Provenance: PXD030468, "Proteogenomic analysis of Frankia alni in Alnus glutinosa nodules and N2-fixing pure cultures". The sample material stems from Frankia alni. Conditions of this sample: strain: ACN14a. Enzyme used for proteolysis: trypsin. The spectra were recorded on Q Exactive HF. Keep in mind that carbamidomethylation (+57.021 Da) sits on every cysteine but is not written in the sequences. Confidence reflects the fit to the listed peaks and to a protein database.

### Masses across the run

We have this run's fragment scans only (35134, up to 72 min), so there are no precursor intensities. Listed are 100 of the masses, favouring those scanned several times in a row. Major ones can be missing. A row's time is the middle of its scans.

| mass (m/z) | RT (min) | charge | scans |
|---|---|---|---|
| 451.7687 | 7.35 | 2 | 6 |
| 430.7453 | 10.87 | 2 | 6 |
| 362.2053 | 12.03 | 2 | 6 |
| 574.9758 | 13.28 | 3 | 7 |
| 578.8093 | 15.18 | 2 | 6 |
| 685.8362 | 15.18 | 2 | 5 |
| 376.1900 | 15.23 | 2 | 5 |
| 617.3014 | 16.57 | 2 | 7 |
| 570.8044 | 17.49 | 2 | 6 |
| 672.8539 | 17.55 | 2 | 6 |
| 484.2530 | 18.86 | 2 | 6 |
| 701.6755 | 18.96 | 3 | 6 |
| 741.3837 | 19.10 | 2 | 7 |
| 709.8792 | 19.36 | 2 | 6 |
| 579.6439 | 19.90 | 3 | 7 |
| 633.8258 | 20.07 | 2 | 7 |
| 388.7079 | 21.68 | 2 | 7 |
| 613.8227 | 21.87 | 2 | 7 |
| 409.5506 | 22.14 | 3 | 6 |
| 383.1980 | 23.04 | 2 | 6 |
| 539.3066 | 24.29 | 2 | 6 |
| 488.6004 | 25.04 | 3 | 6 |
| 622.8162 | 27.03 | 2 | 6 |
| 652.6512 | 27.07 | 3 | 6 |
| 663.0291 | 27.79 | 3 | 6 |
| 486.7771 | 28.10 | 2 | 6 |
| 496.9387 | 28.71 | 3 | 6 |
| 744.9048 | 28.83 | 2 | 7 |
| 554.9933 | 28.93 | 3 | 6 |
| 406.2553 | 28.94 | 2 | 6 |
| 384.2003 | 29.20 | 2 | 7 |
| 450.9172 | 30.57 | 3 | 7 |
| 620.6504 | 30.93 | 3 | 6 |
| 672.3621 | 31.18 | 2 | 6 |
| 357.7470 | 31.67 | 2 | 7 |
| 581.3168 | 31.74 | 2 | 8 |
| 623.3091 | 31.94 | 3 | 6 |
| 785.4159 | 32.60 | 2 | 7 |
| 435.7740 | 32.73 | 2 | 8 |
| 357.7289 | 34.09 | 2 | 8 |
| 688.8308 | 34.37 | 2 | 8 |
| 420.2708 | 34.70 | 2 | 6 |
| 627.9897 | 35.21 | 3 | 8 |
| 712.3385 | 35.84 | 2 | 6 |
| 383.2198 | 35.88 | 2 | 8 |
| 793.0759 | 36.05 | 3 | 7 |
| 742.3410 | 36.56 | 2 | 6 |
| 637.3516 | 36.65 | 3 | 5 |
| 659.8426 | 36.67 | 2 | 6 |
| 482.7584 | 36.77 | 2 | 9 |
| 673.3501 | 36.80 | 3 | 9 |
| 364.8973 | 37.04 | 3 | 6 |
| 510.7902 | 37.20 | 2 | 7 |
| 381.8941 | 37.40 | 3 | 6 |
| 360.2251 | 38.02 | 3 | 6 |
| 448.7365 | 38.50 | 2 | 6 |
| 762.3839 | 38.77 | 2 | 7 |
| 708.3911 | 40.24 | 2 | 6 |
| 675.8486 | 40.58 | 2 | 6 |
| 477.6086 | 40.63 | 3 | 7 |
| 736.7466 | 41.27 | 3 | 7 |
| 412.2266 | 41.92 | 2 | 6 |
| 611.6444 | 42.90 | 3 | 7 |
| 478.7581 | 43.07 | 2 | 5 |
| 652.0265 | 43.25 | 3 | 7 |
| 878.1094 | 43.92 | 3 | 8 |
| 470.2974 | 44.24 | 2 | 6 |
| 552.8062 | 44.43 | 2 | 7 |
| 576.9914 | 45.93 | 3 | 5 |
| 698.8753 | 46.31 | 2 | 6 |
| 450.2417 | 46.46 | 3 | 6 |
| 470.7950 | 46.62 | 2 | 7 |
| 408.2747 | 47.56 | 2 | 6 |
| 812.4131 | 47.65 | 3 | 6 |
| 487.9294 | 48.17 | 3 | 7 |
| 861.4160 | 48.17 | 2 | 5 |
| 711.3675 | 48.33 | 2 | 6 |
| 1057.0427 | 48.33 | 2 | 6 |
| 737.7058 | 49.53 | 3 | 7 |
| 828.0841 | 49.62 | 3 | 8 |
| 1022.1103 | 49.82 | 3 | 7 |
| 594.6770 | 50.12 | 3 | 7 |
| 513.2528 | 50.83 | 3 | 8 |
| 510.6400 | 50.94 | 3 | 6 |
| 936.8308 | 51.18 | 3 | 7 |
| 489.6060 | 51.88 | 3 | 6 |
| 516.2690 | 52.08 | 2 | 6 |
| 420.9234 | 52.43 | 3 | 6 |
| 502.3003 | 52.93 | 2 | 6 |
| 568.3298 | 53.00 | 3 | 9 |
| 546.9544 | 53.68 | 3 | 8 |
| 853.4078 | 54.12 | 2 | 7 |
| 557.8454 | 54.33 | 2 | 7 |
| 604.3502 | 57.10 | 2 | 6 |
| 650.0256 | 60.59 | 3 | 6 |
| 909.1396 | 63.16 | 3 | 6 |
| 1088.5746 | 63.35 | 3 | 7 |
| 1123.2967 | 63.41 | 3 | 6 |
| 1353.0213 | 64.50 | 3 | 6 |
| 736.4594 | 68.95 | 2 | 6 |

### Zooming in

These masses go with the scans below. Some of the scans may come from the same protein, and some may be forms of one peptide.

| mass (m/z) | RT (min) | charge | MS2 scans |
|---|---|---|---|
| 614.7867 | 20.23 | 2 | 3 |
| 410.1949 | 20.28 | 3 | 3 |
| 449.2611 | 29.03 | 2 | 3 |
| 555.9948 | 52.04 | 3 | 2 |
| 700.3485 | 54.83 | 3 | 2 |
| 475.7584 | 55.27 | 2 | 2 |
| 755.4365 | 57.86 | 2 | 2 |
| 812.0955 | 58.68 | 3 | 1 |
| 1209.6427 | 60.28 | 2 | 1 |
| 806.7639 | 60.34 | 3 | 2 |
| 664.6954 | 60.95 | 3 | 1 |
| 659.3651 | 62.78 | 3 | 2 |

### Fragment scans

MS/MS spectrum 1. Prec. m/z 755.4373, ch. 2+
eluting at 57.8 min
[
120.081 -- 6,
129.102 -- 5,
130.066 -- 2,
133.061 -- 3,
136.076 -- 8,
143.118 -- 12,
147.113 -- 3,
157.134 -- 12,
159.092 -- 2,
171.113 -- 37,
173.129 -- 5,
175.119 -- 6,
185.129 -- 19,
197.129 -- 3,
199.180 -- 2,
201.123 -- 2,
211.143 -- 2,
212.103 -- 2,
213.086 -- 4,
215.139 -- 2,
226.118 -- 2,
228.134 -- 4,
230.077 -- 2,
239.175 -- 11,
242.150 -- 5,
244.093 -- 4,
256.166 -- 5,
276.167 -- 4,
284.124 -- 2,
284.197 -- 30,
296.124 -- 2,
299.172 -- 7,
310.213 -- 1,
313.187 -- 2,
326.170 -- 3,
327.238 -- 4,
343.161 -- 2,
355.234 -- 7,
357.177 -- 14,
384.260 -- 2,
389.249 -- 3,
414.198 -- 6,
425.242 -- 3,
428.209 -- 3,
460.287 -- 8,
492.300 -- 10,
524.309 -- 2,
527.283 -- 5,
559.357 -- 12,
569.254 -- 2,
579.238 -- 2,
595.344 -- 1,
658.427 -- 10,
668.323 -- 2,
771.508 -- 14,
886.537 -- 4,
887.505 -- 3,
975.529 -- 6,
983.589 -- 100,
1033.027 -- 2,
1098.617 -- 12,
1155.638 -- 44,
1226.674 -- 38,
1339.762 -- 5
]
ID: VAIAGDPDLVVALTR - 99%
Source protein: Nitrogenase molybdenum-iron protein beta chain (nifK, Q0RAV6)
Ions assigned: 143.118 (a2+) | 157.134 (int. AI-CO) | 171.113 (b2+) | 175.119 (y1+) | 185.129 (int. AI) | 197.129 (int. LT-H2O) | 213.086 (int. DP) | 215.139 (int. LT) | 242.150 (int. IAG) | 244.093 (int. AGD) | 256.166 (int. AIA) | 276.167 (y2+) | 284.197 (b3+) | 313.187 (int. AIAG) | 326.170 (int. PDL) | 327.238 (a4+) | 355.234 (b4+) | 357.177 (int. IAGD) | 389.249 (y3+) | 425.242 (int. PDLV) | 460.287 (y4+) | 492.300 (y9++) | 524.309 (int. PDLVV) | 527.283 (b6+) | 559.357 (y5+) | 595.344 (int. PDLVVA) | 658.427 (y6+) | 771.508 (y7+) | 886.537 (y8+) | 983.589 (y9+) | 1098.617 (y10+) | 1155.638 (y11+) | 1226.674 (y12+) | 1339.762 (y13+)

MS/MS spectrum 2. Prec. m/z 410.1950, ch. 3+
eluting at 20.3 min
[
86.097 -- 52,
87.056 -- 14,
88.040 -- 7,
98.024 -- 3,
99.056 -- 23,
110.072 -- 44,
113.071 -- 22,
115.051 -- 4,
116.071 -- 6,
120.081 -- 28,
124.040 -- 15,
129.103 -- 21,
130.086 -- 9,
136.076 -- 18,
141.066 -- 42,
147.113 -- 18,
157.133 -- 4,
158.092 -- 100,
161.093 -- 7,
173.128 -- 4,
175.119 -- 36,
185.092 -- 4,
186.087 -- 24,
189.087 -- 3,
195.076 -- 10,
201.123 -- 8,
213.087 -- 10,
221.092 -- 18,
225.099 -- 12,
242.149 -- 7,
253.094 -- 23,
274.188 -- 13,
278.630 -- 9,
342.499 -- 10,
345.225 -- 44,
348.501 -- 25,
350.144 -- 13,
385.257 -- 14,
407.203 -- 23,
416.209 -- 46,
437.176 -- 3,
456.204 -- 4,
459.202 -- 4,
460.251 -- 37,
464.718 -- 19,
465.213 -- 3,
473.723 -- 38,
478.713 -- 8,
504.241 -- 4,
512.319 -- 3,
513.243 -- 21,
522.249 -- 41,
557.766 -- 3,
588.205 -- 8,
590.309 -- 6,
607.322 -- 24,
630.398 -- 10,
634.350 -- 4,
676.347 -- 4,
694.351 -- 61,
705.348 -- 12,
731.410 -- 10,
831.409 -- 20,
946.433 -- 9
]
ID: NAPDHSFDAVR - 99%
Source protein: Nitrogenase molybdenum-iron protein beta chain (nifK, Q0RAV6)
Ions assigned: 87.056 (a1+) | 88.040 (immonium D) | 110.072 (immonium H) | 120.081 (immonium F) | 158.092 (a2+) | 175.119 (y1+) | 185.092 (int. PD-CO) | 186.087 (b2+) | 213.087 (int. PD) | 225.099 (int. HS) | 253.094 (int. DH) | 274.188 (y2+) | 345.225 (y3+) | 348.501 (y9+++) | 350.144 (int. PDH) | 407.203 (y7-H2O++) | 416.209 (y7++) | 437.176 (int. PDHS) | 460.251 (y4+) | 464.718 (y8-H2O++) | 465.213 (y8-NH3++) | 473.723 (y8++) | 513.243 (y9-H2O++) | 522.249 (y9++) | 557.766 (y10++) | 607.322 (y5+) | 676.347 (y6-H2O+) | 694.351 (y6+) | 831.409 (y7+) | 946.433 (y8+)

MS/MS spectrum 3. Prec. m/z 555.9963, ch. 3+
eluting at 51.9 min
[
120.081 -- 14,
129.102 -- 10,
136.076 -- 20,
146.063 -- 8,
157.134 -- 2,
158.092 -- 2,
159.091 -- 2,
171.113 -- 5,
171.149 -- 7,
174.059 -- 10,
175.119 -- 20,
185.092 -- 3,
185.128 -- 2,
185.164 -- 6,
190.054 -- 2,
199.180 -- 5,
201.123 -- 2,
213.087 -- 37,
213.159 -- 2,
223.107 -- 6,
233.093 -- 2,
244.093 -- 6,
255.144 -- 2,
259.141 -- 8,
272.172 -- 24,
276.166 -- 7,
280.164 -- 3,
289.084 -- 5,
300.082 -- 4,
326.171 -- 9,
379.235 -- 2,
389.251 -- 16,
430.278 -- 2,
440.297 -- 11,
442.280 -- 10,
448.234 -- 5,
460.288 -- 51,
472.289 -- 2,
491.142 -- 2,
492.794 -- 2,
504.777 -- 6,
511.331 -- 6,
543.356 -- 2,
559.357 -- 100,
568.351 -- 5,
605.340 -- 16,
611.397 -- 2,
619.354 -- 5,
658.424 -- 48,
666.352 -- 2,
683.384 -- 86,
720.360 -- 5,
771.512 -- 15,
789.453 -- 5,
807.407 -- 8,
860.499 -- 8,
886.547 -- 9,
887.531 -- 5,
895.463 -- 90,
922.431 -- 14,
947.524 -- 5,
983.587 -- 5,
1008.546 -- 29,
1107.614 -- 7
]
Compared with scan 1, the neutral mass is about 156.11 Da heavier. Shared peaks include that scan's y1+, y2+, y3+, y4+, y5+, y6+, y7+ and y9+. Shifted by that mass: that scan's b3+ to 440.297 (b4+ here), b4+ to 511.331 (b5+ here), b6+ to 683.384 (b7+ here).
ID: RVAIAGDPDLVVALTR - 90%
Source protein: Nitrogenase molybdenum-iron protein beta chain (nifK, Q0RAV6)
Ions assigned: 120.081 (b2-NH3++) | 157.134 (int. AI-CO) | 158.092 (y1-NH3+) | 171.113 (int. VA) | 175.119 (y1+) | 185.092 (int. DP-CO) | 185.128 (int. AI) | 185.164 (int. LV-CO) | 213.087 (int. DP) | 213.159 (int. LV) | 244.093 (int. AGD) | 259.141 (y2-NH3+) | 276.166 (y2+) | 326.171 (int. PDL) | 389.251 (y3+) | 440.297 (b4+) | 442.280 (y4-H2O+) | 448.234 (b9++) | 460.288 (y4+) | 504.777 (b10++) | 511.331 (b5+) | 559.357 (y5+) | 568.351 (b6+) | 658.424 (y6+) | 666.352 (b7-NH3+) | 683.384 (b7+) | 771.512 (y7+) | 895.463 (b9+) | 983.587 (y9+) | 1008.546 (b10+) | 1107.614 (b11+)

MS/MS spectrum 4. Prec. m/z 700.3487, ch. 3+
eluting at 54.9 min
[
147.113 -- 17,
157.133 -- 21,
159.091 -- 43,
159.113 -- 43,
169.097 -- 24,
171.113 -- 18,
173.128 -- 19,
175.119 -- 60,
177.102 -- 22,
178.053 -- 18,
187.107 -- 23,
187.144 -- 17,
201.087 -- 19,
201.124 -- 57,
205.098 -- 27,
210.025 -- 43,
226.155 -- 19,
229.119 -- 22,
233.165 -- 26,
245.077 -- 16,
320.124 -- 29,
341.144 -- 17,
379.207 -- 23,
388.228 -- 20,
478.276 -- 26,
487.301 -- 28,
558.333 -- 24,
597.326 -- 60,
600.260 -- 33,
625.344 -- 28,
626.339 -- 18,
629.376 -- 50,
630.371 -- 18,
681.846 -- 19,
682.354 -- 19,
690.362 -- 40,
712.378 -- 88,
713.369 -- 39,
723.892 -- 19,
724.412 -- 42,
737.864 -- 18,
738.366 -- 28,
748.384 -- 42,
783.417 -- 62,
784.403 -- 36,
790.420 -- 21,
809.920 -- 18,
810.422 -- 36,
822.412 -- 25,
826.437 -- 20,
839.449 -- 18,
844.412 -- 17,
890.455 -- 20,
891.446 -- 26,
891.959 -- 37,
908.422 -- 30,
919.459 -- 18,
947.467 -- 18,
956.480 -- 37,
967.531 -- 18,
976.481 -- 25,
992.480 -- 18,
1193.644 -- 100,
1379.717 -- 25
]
ID: FGDEATVWPEKDLWHLR - 99%
Source protein: Nitrogenase molybdenum-iron protein beta chain (nifK, Q0RAV6)
Ions assigned: 159.091 (immonium W) | 175.119 (y1+) | 177.102 (a2+) | 205.098 (b2+) | 320.124 (b3+) | 597.326 (y9++) | 681.846 (y10-NH3++) | 690.362 (y10++) | 724.412 (y5+) | 790.420 (y12++) | 822.412 (y6-NH3+) | 839.449 (y6+) | 890.455 (y14++) | 967.531 (y7+) | 976.481 (y16++) | 1193.644 (y9+) | 1379.717 (y10+)

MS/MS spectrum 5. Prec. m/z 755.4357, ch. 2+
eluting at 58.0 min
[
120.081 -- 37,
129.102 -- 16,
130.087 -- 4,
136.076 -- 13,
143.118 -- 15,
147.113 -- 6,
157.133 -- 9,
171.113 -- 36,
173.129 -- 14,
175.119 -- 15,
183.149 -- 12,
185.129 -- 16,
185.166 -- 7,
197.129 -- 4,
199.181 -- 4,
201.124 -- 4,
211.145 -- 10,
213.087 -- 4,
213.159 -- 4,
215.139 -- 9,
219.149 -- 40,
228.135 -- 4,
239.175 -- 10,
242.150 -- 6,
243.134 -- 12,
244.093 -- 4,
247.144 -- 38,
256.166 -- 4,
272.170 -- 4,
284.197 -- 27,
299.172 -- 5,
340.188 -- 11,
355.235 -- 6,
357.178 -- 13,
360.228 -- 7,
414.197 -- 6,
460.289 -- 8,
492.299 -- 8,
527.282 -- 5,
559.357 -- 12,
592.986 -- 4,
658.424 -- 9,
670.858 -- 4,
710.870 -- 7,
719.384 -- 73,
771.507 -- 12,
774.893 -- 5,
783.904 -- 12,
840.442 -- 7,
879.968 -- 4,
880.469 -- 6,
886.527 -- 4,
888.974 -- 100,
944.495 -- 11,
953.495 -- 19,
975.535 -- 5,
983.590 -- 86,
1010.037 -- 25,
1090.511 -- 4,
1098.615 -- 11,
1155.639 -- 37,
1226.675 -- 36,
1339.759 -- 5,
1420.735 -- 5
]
Same precursor as scan 1 and at about the same time. The peaks in common include that scan's y6+, y7+, y9+, y9++, y10+, y11+, y12+ and y13+.
ID: VAIAGDPDLVVALTR - 99%
Source protein: Nitrogenase molybdenum-iron protein beta chain (nifK, Q0RAV6)
Ions assigned: 143.118 (a2+) | 171.113 (b2+) | 175.119 (y1+) | 242.150 (int. IAG) | 244.093 (int. AGD) | 256.166 (int. AIA) | 284.197 (b3+) | 355.235 (b4+) | 357.178 (int. IAGD) | 460.289 (y4+) | 492.299 (y9++) | 527.282 (b6+) | 559.357 (y5+) | 658.424 (y6+) | 771.507 (y7+) | 983.590 (y9+) | 1098.615 (y10+) | 1155.639 (y11+) | 1226.675 (y12+) | 1339.759 (y13+)

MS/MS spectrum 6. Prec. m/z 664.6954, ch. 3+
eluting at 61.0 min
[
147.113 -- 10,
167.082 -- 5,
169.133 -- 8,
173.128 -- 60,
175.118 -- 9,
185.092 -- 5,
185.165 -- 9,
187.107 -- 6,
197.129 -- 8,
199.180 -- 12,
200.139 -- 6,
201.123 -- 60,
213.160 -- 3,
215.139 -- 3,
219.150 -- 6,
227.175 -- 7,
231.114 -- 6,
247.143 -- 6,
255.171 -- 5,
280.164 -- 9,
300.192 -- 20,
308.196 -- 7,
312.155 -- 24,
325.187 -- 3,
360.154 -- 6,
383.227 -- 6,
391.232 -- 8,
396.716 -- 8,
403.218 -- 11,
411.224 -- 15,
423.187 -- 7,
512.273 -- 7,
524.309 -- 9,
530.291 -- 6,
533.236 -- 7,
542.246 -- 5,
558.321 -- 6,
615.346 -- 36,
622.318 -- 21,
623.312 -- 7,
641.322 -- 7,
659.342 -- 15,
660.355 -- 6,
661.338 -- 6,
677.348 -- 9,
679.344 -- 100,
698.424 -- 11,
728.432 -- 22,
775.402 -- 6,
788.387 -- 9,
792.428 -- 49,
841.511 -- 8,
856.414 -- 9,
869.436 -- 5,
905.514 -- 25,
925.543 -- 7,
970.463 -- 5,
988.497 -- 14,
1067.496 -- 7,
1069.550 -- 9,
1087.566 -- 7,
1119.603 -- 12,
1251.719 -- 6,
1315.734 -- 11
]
ID: SLVFTEPVDVLIGSM[Oxidation]QLK - 99%
Source protein: Nitrogenase molybdenum-iron protein beta chain (nifK, Q0RAV6)
Ions assigned: 147.113 (y1+) | 169.133 (int. PV-CO) | 173.128 (a2+) | 185.165 (int. LV-CO) | 197.129 (int. PV) | 199.180 (int. LI-CO) | 201.123 (b2+) | 213.160 (int. LV) | 219.150 (int. VF-CO) | 227.175 (int. LI) | 247.143 (int. VF) | 300.192 (b3+) | 312.155 (int. PVD) | 396.716 (y7++) | 411.224 (int. PVDV) | 524.309 (int. PVDVL) | 530.291 (b5-H2O+) | 558.321 (y5-CH4SO+) | 615.346 (y6-CH4SO+) | 622.318 (y5+) | 659.342 (b6-H2O+) | 661.338 (y6-H2O+) | 677.348 (b6+) | 679.344 (y6+) | 728.432 (y7-CH4SO+) | 775.402 (y7-NH3+) | 792.428 (y7+) | 841.511 (y8-CH4SO+) | 905.514 (y8+) | 988.497 (b9+) | 1069.550 (b10-H2O+) | 1087.566 (b10+) | 1119.603 (y10+) | 1315.734 (y12+)

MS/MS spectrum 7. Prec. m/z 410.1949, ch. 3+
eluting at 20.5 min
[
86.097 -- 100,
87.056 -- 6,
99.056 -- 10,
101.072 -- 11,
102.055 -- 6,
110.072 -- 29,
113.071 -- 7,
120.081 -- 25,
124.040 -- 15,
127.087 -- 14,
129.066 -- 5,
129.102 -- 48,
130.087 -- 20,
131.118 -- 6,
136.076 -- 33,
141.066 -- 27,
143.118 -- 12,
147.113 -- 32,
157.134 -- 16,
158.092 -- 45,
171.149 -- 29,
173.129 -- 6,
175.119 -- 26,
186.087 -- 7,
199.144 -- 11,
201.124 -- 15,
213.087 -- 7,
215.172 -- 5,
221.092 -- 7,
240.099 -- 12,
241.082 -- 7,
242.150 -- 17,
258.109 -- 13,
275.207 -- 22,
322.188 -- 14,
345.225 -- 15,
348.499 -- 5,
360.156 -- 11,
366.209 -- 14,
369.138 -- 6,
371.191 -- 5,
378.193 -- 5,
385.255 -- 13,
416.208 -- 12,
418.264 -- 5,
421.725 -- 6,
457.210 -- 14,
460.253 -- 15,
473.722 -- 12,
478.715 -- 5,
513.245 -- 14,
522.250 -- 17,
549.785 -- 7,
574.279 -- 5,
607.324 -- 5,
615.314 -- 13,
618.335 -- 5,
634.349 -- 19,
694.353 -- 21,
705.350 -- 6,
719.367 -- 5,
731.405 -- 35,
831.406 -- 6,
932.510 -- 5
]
Same precursor as scan 2 and at about the same time. Shared peaks include that scan's y4+, y5+, y6+, y7+, y7++, y8++, y9++ and y9+++.
ID: NAPDHSFDAVR - 99%
Source protein: Nitrogenase molybdenum-iron protein beta chain (nifK, Q0RAV6)
Ions assigned: 87.056 (a1+) | 110.072 (immonium H) | 120.081 (immonium F) | 158.092 (a2+) | 175.119 (y1+) | 186.087 (b2+) | 345.225 (y3+) | 348.499 (y9+++) | 416.208 (y7++) | 460.253 (y4+) | 473.722 (y8++) | 513.245 (y9-H2O++) | 522.250 (y9++) | 607.324 (y5+) | 694.353 (y6+) | 831.406 (y7+)

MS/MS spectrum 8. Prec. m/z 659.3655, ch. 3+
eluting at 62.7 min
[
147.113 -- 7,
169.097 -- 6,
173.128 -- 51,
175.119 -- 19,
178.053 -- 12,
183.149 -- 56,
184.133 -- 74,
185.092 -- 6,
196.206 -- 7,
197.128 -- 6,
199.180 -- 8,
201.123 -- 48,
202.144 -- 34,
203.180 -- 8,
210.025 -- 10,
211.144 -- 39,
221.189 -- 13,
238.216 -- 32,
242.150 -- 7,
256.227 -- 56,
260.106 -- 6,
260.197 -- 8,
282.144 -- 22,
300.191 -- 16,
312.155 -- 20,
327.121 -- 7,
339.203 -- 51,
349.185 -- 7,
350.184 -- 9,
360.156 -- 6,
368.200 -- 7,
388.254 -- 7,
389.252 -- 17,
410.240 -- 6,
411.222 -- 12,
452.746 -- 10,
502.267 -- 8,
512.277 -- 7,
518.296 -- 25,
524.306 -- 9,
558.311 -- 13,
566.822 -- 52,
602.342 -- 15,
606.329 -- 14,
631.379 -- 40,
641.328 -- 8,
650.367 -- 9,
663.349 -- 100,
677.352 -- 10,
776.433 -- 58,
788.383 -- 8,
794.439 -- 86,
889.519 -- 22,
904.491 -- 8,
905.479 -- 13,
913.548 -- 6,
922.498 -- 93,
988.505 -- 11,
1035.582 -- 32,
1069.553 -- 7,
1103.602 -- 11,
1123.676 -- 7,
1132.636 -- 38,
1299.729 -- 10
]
Compared with scan 6, the neutral mass is about 15.99 Da lighter. Recurring here: scan 6's b2+, b3+, b6+, b9+ and y1+. Shifted by that mass: scan 6's y5+ to 606.329, y6+ to 663.349, y7+ to 776.433, y8+ to 889.519, y10+ to 1103.602.
ID: SLVFTEPVDVLIGSMQLK - 99%
Source protein: Nitrogenase molybdenum-iron protein beta chain (nifK, Q0RAV6)
Ions assigned: 147.113 (y1+) | 173.128 (a2+) | 201.123 (b2+) | 260.197 (y2+) | 300.191 (b3+) | 312.155 (int. PVD) | 388.254 (y3+) | 411.222 (int. PVDV) | 502.267 (y4-NH3+) | 524.306 (int. PVDVL) | 606.329 (y5+) | 650.367 (y12++) | 663.349 (y6+) | 677.352 (b6+) | 776.433 (y7+) | 889.519 (y8+) | 988.505 (b9+) | 1069.553 (b10-H2O+) | 1103.602 (y10+) | 1299.729 (y12+)

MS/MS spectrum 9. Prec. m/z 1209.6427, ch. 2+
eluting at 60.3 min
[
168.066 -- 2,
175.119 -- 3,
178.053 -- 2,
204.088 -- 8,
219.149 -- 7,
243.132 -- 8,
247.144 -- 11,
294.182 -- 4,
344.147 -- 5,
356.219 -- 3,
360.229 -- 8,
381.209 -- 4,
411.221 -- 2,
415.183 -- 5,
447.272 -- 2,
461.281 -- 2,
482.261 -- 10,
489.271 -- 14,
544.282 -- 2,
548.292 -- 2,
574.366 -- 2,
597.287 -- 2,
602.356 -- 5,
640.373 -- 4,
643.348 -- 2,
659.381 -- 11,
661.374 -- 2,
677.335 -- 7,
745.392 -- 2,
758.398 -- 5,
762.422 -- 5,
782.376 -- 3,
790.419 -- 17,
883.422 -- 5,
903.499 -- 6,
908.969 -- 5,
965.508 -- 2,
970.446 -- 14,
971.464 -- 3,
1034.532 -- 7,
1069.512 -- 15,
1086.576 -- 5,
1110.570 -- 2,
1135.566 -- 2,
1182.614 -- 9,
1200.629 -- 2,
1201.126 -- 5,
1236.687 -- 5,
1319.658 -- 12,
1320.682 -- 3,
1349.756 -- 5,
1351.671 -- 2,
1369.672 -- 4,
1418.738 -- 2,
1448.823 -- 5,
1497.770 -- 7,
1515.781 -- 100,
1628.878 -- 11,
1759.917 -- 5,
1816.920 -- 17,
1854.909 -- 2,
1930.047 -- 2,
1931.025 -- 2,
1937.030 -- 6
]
ID: FVLELGMIPVHIVSTNADTSFK - 99%
Source protein: Nitrogenase molybdenum-iron protein beta chain (nifK, Q0RAV6)
Ions assigned: 219.149 (a2+) | 243.132 (int. LE) | 247.144 (b2+) | 294.182 (y2+) | 356.219 (int. LEL) | 360.229 (b3+) | 381.209 (y3+) | 447.272 (int. IPVH) | 482.261 (y4+) | 489.271 (b4+) | 597.287 (y5+) | 602.356 (b5+) | 659.381 (b6+) | 758.398 (y14++) | 762.422 (a7+) | 782.376 (y7+) | 790.419 (b7+) | 883.422 (y8+) | 903.499 (b8+) | 908.969 (y17++) | 965.508 (y18++) | 970.446 (y9+) | 1069.512 (y10+) | 1086.576 (y20++) | 1182.614 (y11+) | 1200.629 (precursor-H2O++) | 1201.126 (precursor-NH3++) | 1236.687 (b11+) | 1319.658 (y12+) | 1349.756 (b12+) | 1418.738 (y13+) | 1448.823 (b13+) | 1497.770 (y14-H2O+) | 1515.781 (y14+) | 1628.878 (y15+) | 1759.917 (y16+) | 1816.920 (y17+) | 1930.047 (y18+) | 1937.030 (b18+)

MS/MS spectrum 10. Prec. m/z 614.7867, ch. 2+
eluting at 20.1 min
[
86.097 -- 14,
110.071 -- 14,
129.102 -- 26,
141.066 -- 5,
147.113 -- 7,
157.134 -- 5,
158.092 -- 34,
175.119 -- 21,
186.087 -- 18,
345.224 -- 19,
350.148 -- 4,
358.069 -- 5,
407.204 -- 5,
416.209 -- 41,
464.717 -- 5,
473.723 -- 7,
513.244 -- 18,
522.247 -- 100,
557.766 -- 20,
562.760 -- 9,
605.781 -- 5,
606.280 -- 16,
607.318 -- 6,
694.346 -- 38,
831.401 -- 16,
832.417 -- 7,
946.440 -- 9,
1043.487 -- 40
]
Same neutral mass as scan 7, in a different charge state and at about the same time. Shared peaks include scan 7's y1+, y3+, y5+, y6+, y7+, y7++, y8++ and y9++.
ID: NAPDHSFDAVR - 99%
Source protein: Nitrogenase molybdenum-iron protein beta chain (nifK, Q0RAV6)
Ions assigned: 110.071 (immonium H) | 158.092 (a2+) | 175.119 (y1+) | 186.087 (b2+) | 345.224 (y3+) | 350.148 (int. PDH) | 407.204 (y7-H2O++) | 416.209 (y7++) | 464.717 (y8-H2O++) | 473.723 (y8++) | 513.244 (y9-H2O++) | 522.247 (y9++) | 557.766 (y10++) | 605.781 (precursor-H2O++) | 606.280 (precursor-NH3++) | 607.318 (y5+) | 694.346 (y6+) | 831.401 (y7+) | 946.440 (y8+) | 1043.487 (y9+)

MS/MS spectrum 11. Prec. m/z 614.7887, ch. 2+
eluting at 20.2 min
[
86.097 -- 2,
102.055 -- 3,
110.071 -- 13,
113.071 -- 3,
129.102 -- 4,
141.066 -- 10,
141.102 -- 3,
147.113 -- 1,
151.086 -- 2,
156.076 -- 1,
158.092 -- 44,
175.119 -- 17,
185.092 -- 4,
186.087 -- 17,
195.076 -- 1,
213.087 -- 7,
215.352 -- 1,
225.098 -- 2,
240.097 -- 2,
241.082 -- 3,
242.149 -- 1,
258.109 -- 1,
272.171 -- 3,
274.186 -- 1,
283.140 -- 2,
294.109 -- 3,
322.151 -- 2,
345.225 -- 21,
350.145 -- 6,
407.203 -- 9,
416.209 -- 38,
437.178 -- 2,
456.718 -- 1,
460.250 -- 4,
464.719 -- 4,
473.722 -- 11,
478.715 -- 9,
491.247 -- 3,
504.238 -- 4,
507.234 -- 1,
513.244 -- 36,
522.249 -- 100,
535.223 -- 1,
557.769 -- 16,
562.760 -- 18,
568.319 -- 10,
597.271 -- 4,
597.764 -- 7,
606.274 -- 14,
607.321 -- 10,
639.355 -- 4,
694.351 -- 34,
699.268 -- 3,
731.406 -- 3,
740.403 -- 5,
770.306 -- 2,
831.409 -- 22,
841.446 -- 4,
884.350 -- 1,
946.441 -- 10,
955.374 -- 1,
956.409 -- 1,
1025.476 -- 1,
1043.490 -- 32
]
Same neutral mass as scan 7, at another charge and at about the same time. Recurring here: that scan's y3+, y4+, y5+, y6+, y7+, y7++, y8++ and y9++.
ID: NAPDHSFDAVR - 99%
Source protein: Nitrogenase molybdenum-iron protein beta chain (nifK, Q0RAV6)
Ions assigned: 110.071 (immonium H) | 158.092 (a2+) | 175.119 (y1+) | 185.092 (int. PD-CO) | 186.087 (b2+) | 213.087 (int. PD) | 225.098 (int. HS) | 274.186 (y2+) | 283.140 (b3+) | 345.225 (y3+) | 350.145 (int. PDH) | 407.203 (y7-H2O++) | 416.209 (y7++) | 437.178 (int. PDHS) | 460.250 (y4+) | 464.719 (y8-H2O++) | 473.722 (y8++) | 507.234 (a5+) | 513.244 (y9-H2O++) | 522.249 (y9++) | 535.223 (b5+) | 557.769 (y10++) | 606.274 (precursor-NH3++) | 607.321 (y5+) | 694.351 (y6+) | 699.268 (int. PDHSFD) | 831.409 (y7+) | 884.350 (b8+) | 946.441 (y8+) | 1025.476 (y9-H2O+) | 1043.490 (y9+)

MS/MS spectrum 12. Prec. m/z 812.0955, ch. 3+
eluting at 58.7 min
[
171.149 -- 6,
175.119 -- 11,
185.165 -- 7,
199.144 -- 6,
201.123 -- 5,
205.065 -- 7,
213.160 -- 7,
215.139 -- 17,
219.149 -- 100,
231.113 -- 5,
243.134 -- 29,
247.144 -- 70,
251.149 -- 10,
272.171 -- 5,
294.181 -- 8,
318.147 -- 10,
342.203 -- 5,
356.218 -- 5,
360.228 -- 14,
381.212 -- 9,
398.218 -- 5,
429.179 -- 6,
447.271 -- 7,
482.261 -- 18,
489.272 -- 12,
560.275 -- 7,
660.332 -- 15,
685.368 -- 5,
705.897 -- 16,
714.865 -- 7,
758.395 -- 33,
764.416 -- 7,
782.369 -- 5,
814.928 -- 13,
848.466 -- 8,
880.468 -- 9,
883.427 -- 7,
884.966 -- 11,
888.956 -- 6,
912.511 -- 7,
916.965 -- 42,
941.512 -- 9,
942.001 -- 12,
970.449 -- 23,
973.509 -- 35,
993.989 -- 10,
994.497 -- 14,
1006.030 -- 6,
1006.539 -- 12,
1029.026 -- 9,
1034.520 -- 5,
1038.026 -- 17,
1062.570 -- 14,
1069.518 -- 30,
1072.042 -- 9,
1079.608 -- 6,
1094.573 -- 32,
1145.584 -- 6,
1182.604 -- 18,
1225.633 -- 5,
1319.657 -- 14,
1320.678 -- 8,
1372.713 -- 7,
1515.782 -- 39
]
Relative to scan 9, the neutral mass is about 15.99 Da heavier. Shared peaks include scan 9's y7+, y8+, y9+, y10+, y11+, y12+, y14+ and y14++. Moved by the same mass, divided by the ion's charge: scan 9's y17++ to 916.965, y18++ to 973.509, y20++ to 1094.573.
ID: FVLELGM[Oxidation]IPVHIVSTNADTSFK - 99%
Source protein: Nitrogenase molybdenum-iron protein beta chain (nifK, Q0RAV6)
Ions assigned: 185.165 (int. VL-CO) | 205.065 (int. GM[Oxidation]) | 213.160 (int. VL) | 215.139 (int. LE-CO) | 219.149 (a2+) | 243.134 (int. LE) | 247.144 (b2+) | 251.149 (int. HI) | 294.181 (y2+) | 318.147 (int. LGM[Oxidation]) | 342.203 (int. VLE) | 356.218 (int. LEL) | 360.228 (b3+) | 381.212 (y3+) | 447.271 (int. IPVH) | 482.261 (y4+) | 489.272 (b4+) | 660.332 (y12++) | 758.395 (y14++) | 782.369 (y7+) | 814.928 (y15++) | 883.427 (y8+) | 884.966 (y17-CH4SO++) | 916.965 (y17++) | 941.512 (y18-CH4SO++) | 970.449 (y9+) | 973.509 (y18++) | 1006.030 (y19-CH4SO++) | 1006.539 (y19-CH4SO++ iso1) | 1029.026 (y19-H2O++) | 1038.026 (y19++) | 1062.570 (y20-CH4SO++) | 1069.518 (y10+) | 1094.573 (y20++) | 1182.604 (y11+) | 1319.657 (y12+) | 1515.782 (y14+)

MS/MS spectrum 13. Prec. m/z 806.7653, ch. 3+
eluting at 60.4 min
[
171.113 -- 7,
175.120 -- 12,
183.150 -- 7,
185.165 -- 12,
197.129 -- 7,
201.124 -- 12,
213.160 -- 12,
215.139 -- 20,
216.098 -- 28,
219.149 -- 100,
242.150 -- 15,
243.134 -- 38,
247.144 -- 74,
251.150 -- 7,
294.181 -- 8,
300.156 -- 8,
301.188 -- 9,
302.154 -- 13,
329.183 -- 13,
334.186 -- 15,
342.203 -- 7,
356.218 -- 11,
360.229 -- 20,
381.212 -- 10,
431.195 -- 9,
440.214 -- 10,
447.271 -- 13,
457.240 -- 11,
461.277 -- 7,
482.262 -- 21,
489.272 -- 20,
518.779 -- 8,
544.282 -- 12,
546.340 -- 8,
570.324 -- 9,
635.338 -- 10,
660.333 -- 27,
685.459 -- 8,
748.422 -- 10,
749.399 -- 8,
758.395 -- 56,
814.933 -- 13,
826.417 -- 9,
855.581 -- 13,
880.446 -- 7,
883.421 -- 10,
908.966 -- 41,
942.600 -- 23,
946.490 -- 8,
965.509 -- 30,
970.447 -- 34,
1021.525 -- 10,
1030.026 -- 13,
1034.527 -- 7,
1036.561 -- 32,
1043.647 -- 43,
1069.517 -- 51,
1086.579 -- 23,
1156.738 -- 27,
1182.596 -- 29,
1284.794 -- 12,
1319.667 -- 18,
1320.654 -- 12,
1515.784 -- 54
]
Same neutral mass as scan 9, in a different charge state and at about the same time. The peaks in common include scan 9's y10+, y11+, y12+, y14+, y14++, y17++, y18++ and y20++.
ID: FVLELGMIPVHIVSTNADTSFK - 99%
Source protein: Nitrogenase molybdenum-iron protein beta chain (nifK, Q0RAV6)
Ions assigned: 171.113 (int. LG) | 185.165 (int. VL-CO) | 197.129 (int. PV) | 213.160 (int. VL) | 215.139 (int. LE-CO) | 216.098 (int. TN) | 219.149 (a2+) | 243.134 (int. LE) | 247.144 (b2+) | 251.150 (int. HI) | 294.181 (y2+) | 300.156 (int. ELG) | 302.154 (int. LGM) | 334.186 (int. PVH) | 342.203 (int. VLE) | 356.218 (int. LEL) | 360.229 (b3+) | 381.212 (y3+) | 431.195 (int. ELGM) | 447.271 (int. IPVH) | 461.277 (a4+) | 482.262 (y4+) | 489.272 (b4+) | 546.340 (int. PVHIV) | 660.333 (y12++) | 749.399 (y14-H2O++) | 758.395 (y14++) | 814.933 (y15++) | 880.446 (y16++) | 883.421 (y8+) | 908.966 (y17++) | 965.509 (y18++) | 970.447 (y9+) | 1021.525 (y19-NH3++) | 1030.026 (y19++) | 1069.517 (y10+) | 1086.579 (y20++) | 1182.596 (y11+) | 1319.667 (y12+) | 1515.784 (y14+)

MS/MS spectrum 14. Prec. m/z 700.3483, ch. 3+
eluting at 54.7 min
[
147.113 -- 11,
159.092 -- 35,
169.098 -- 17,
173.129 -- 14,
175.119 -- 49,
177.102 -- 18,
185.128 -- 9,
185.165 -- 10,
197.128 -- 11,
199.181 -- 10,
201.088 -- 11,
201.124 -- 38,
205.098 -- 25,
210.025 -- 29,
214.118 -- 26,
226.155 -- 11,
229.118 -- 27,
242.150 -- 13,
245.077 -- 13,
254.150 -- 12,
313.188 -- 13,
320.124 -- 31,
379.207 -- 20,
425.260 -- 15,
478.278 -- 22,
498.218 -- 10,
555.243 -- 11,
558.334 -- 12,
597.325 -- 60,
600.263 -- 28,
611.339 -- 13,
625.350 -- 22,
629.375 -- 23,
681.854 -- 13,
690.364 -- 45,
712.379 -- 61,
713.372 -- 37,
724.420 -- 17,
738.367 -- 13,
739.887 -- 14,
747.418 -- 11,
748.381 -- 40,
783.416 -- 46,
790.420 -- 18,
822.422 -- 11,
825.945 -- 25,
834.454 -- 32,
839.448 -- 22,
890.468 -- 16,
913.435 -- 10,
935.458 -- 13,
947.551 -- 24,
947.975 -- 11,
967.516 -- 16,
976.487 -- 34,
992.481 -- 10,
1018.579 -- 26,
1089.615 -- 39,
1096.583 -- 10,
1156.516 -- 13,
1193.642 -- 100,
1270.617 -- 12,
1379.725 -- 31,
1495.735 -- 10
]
The same precursor as scan 4 and at about the same time. Recurring here: that scan's y6+, y9+, y9++, y10+, y10++, y12++, y14++ and y16++.
ID: FGDEATVWPEKDLWHLR - 99%
Source protein: Nitrogenase molybdenum-iron protein beta chain (nifK, Q0RAV6)
Ions assigned: 159.092 (immonium W) | 173.129 (int. TV-CO) | 175.119 (y1+) | 177.102 (a2+) | 201.088 (int. EA) | 201.124 (int. TV) | 205.098 (b2+) | 229.118 (int. DL) | 245.077 (int. DE) | 320.124 (b3+) | 425.260 (y3+) | 597.325 (y9++) | 611.339 (y4+) | 681.854 (y10-NH3++) | 690.364 (y10++) | 724.420 (y5+) | 739.887 (y11++) | 790.420 (y12++) | 822.422 (y6-NH3+) | 825.945 (y13++) | 839.448 (y6+) | 890.468 (y14++) | 947.975 (y15++) | 976.487 (y16++) | 1096.583 (y8+) | 1193.642 (y9+) | 1379.725 (y10+)

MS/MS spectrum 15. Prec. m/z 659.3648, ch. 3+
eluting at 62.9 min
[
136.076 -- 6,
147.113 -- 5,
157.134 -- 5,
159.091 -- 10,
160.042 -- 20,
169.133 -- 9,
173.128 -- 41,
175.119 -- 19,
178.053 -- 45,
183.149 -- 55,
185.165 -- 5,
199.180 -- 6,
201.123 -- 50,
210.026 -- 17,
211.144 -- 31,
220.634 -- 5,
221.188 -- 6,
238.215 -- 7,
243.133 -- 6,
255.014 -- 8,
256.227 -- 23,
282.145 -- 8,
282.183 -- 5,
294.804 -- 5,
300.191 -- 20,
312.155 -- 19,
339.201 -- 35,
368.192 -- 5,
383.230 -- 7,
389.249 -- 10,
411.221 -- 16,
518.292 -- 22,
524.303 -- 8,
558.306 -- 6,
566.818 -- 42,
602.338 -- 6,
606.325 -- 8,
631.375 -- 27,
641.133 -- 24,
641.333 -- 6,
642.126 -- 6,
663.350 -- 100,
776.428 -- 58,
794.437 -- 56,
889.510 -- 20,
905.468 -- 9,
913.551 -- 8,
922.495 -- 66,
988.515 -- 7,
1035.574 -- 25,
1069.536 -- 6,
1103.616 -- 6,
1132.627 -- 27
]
Same precursor as scan 8 and at about the same time. Recurring here: scan 8's b3+, b9+, y1+, y5+, y6+, y7+, y8+ and y10+.
ID: SLVFTEPVDVLIGSMQLK - 99%
Source protein: Nitrogenase molybdenum-iron protein beta chain (nifK, Q0RAV6)
Ions assigned: 147.113 (y1+) | 173.128 (a2+) | 201.123 (b2+) | 282.183 (b3-H2O+) | 300.191 (b3+) | 312.155 (int. PVD) | 411.221 (int. PVDV) | 606.325 (y5+) | 663.350 (y6+) | 776.428 (y7+) | 889.510 (y8+) | 988.515 (b9+) | 1069.536 (b10-H2O+) | 1103.616 (y10+)

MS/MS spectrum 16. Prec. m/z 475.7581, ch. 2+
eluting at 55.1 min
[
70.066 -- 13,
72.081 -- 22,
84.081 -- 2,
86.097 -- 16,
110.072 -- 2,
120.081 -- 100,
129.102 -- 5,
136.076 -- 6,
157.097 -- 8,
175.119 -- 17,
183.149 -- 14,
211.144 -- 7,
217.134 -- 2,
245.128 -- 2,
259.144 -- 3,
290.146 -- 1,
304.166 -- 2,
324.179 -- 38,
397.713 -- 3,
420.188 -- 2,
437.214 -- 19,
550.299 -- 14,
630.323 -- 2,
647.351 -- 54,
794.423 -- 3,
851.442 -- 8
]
ID: VGFPIFDR - 99%
Source protein: Nitrogenase molybdenum-iron protein beta chain (nifK, Q0RAV6)
Ions assigned: 70.066 (immonium P) | 72.081 (immonium V) | 86.097 (immonium L/I) | 120.081 (immonium F) | 129.102 (a2+) | 157.097 (b2+) | 175.119 (y1+) | 183.149 (int. PI-CO) | 211.144 (int. PI) | 217.134 (int. FP-CO) | 245.128 (int. FP) | 290.146 (y2+) | 304.166 (b3+) | 324.179 (y5++) | 397.713 (y6++) | 420.188 (y3-NH3+) | 437.214 (y3+) | 550.299 (y4+) | 630.323 (y5-NH3+) | 647.351 (y5+) | 794.423 (y6+) | 851.442 (y7+)

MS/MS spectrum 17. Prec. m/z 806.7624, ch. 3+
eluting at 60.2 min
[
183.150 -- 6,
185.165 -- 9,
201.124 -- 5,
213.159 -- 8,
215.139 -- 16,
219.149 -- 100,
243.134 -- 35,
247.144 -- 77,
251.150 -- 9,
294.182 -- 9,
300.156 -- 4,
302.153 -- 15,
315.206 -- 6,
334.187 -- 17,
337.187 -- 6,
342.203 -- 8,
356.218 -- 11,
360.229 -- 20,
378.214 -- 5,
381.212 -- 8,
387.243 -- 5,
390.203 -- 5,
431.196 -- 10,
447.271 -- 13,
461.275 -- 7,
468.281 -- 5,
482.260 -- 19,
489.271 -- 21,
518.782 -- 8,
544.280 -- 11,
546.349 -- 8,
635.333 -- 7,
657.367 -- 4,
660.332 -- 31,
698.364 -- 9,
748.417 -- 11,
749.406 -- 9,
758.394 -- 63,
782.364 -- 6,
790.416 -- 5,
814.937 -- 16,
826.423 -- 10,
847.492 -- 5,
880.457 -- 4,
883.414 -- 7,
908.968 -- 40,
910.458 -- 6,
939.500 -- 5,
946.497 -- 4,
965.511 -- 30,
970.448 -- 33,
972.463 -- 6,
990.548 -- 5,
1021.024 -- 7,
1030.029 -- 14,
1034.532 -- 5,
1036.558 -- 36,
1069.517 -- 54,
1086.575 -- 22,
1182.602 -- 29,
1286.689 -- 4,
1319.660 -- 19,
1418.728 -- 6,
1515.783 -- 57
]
Same neutral mass as scan 9, in a different charge state and at about the same time. Shared peaks include scan 9's y11+, y12+, y13+, y14+, y14++, y17++, y18++ and y20++.
ID: FVLELGMIPVHIVSTNADTSFK - 99%
Source protein: Nitrogenase molybdenum-iron protein beta chain (nifK, Q0RAV6)
Ions assigned: 185.165 (int. VL-CO) | 213.159 (int. VL) | 215.139 (int. LE-CO) | 219.149 (a2+) | 243.134 (int. LE) | 247.144 (b2+) | 251.150 (int. HI) | 294.182 (y2+) | 300.156 (int. ELG) | 302.153 (int. LGM) | 334.187 (int. PVH) | 342.203 (int. VLE) | 356.218 (int. LEL) | 360.229 (b3+) | 381.212 (y3+) | 431.196 (int. ELGM) | 447.271 (int. IPVH) | 461.275 (a4+) | 482.260 (y4+) | 489.271 (b4+) | 660.332 (y12++) | 758.394 (y14++) | 782.364 (y7+) | 790.416 (b7+) | 814.937 (y15++) | 880.457 (y16++) | 883.414 (y8+) | 908.968 (y17++) | 965.511 (y18++) | 970.448 (y9+) | 1021.024 (y19-H2O++) | 1030.029 (y19++) | 1069.517 (y10+) | 1086.575 (y20++) | 1182.602 (y11+) | 1319.660 (y12+) | 1418.728 (y13+) | 1515.783 (y14+)

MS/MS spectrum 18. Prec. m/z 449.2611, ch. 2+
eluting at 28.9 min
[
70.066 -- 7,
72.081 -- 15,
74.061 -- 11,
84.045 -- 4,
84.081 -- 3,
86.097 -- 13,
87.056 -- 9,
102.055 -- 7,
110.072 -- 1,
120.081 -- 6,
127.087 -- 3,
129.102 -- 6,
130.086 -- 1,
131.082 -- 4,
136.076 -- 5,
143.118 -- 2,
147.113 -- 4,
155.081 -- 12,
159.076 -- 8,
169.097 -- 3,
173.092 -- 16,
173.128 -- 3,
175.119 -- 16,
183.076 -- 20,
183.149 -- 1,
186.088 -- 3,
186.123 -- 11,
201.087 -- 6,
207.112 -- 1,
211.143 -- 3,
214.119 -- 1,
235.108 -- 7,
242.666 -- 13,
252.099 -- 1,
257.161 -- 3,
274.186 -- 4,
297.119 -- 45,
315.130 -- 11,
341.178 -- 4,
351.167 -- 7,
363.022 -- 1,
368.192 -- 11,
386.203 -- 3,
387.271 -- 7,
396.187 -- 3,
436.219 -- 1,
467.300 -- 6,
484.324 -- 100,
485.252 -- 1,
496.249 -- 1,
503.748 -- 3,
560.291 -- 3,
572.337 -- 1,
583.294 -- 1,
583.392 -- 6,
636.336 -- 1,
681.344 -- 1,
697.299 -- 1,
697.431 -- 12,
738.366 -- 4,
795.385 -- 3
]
ID: EANVPLVR - 99%
Source protein: Nitrogenase molybdenum-iron protein beta chain (nifK, Q0RAV6)
Ions assigned: 70.066 (immonium P) | 72.081 (immonium V) | 84.045 (immonium E-H2O) | 86.097 (immonium L/I) | 87.056 (immonium N) | 102.055 (a1+) | 173.092 (a2+) | 175.119 (y1+) | 183.076 (b2-H2O+) | 183.149 (int. PL-CO) | 186.088 (int. AN) | 186.123 (int. NV-CO) | 201.087 (b2+) | 211.143 (int. PL) | 214.119 (int. NV) | 242.666 (y4++) | 257.161 (y2-NH3+) | 274.186 (y2+) | 297.119 (b3-H2O+) | 315.130 (b3+) | 387.271 (y3+) | 396.187 (b4-H2O+) | 467.300 (y4-NH3+) | 484.324 (y4+) | 583.392 (y5+) | 697.431 (y6+)

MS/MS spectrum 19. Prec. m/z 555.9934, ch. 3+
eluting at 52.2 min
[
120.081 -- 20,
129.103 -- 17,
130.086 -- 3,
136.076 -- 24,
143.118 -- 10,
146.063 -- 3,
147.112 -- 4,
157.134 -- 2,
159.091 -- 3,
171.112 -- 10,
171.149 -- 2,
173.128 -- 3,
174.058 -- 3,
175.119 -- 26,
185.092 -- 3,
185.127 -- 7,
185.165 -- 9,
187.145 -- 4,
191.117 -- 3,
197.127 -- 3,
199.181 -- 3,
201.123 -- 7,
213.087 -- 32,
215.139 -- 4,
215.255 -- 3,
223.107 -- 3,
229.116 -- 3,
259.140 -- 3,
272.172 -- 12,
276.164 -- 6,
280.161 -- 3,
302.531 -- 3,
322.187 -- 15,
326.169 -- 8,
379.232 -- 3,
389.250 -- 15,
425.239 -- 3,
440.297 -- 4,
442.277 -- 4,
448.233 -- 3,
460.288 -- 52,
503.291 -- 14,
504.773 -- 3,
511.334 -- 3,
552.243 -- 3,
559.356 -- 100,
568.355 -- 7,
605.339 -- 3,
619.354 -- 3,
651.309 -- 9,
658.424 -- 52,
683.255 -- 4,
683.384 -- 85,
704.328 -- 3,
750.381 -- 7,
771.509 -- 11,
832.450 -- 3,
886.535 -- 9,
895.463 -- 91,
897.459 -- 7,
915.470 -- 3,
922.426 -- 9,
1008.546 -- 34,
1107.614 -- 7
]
The same precursor as scan 3 and at about the same time. The peaks in common include scan 3's b11+, y1+, y2+, y3+, y4+, y5+, y6+ and y7+.
ID: RVAIAGDPDLVVALTR - 99%
Source protein: Nitrogenase molybdenum-iron protein beta chain (nifK, Q0RAV6)
Ions assigned: 120.081 (b2-NH3++) | 143.118 (int. VA-CO) | 157.134 (int. AI-CO) | 171.112 (int. VA) | 175.119 (y1+) | 185.092 (int. DP-CO) | 185.127 (int. AI) | 187.145 (int. LT-CO) | 197.127 (int. LT-H2O) | 201.123 (int. DL-CO) | 213.087 (int. DP) | 215.139 (int. LT) | 229.116 (int. DL) | 259.140 (y2-NH3+) | 276.164 (y2+) | 326.169 (int. PDL) | 389.250 (y3+) | 425.239 (int. PDLV) | 440.297 (b4+) | 442.277 (y4-H2O+) | 448.233 (b9++) | 460.288 (y4+) | 504.773 (b10++) | 511.334 (b5+) | 559.356 (y5+) | 568.355 (b6+) | 658.424 (y6+) | 683.384 (b7+) | 771.509 (y7+) | 886.535 (y8+) | 895.463 (b9+) | 1008.546 (b10+) | 1107.614 (b11+)

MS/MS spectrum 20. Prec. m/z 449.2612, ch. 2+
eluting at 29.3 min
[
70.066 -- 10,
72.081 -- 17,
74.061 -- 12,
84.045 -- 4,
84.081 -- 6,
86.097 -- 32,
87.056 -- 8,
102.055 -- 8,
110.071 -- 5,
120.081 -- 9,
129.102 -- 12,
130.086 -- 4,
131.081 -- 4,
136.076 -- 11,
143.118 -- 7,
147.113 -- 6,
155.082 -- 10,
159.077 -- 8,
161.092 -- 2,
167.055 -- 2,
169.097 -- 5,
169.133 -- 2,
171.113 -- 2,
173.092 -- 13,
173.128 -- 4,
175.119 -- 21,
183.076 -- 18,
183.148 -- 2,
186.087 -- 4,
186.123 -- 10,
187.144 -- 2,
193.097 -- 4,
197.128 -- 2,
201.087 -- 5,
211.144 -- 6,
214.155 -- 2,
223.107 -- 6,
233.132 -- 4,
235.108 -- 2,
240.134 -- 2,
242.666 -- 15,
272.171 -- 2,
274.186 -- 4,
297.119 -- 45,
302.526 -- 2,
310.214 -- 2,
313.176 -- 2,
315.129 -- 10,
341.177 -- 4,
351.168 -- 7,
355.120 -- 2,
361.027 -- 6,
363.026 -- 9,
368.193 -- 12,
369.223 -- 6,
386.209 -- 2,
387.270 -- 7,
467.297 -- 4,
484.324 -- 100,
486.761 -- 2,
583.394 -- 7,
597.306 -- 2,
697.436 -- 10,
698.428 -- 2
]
The same precursor as scan 18 and at about the same time. The peaks in common include that scan's b3+, y1+, y2+, y3+, y4+, y4++, y5+ and y6+.
ID: EANVPLVR - 99%
Source protein: Nitrogenase molybdenum-iron protein beta chain (nifK, Q0RAV6)
Ions assigned: 70.066 (immonium P) | 72.081 (immonium V) | 84.045 (immonium E-H2O) | 86.097 (immonium L/I) | 87.056 (immonium N) | 102.055 (a1+) | 169.133 (int. VP-CO) | 173.092 (a2+) | 175.119 (y1+) | 183.076 (b2-H2O+) | 183.148 (int. PL-CO) | 186.087 (int. AN) | 197.128 (int. VP) | 201.087 (b2+) | 211.144 (int. PL) | 242.666 (y4++) | 274.186 (y2+) | 297.119 (b3-H2O+) | 310.214 (int. VPL) | 315.129 (b3+) | 387.270 (y3+) | 467.297 (y4-NH3+) | 484.324 (y4+) | 583.394 (y5+) | 697.436 (y6+)

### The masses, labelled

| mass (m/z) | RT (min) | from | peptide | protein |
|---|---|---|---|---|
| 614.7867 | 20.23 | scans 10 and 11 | NAPDHSFDAVR | nifK |
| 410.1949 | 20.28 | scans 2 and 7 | NAPDHSFDAVR | nifK |
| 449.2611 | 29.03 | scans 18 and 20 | EANVPLVR | nifK |
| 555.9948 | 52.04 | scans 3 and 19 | RVAIAGDPDLVVALTR | nifK |
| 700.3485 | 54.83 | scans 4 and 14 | FGDEATVWPEKDLWHLR | nifK |
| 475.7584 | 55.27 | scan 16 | VGFPIFDR | nifK |
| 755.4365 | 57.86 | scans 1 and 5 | VAIAGDPDLVVALTR | nifK |
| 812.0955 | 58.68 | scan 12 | FVLELGM[Oxidation]IPVHIVSTNADTSFK | nifK |
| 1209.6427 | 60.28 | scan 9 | FVLELGMIPVHIVSTNADTSFK | nifK |
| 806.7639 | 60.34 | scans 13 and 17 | FVLELGMIPVHIVSTNADTSFK | nifK |
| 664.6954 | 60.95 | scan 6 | SLVFTEPVDVLIGSM[Oxidation]QLK | nifK |
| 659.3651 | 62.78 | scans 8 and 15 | SLVFTEPVDVLIGSMQLK | nifK |

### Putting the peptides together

- Scans 1, 2, 3, 4, 5, 6, 7, 8, 9, 10, 11, 12, 13, 14, 15, 16, 17, 18, 19 and 20: 8 peptides of Nitrogenase molybdenum-iron protein beta chain (nifK, Q0RAV6). These scans cover residues 375-412, 424-458, 463-478 and 510-520 of its 520 residues.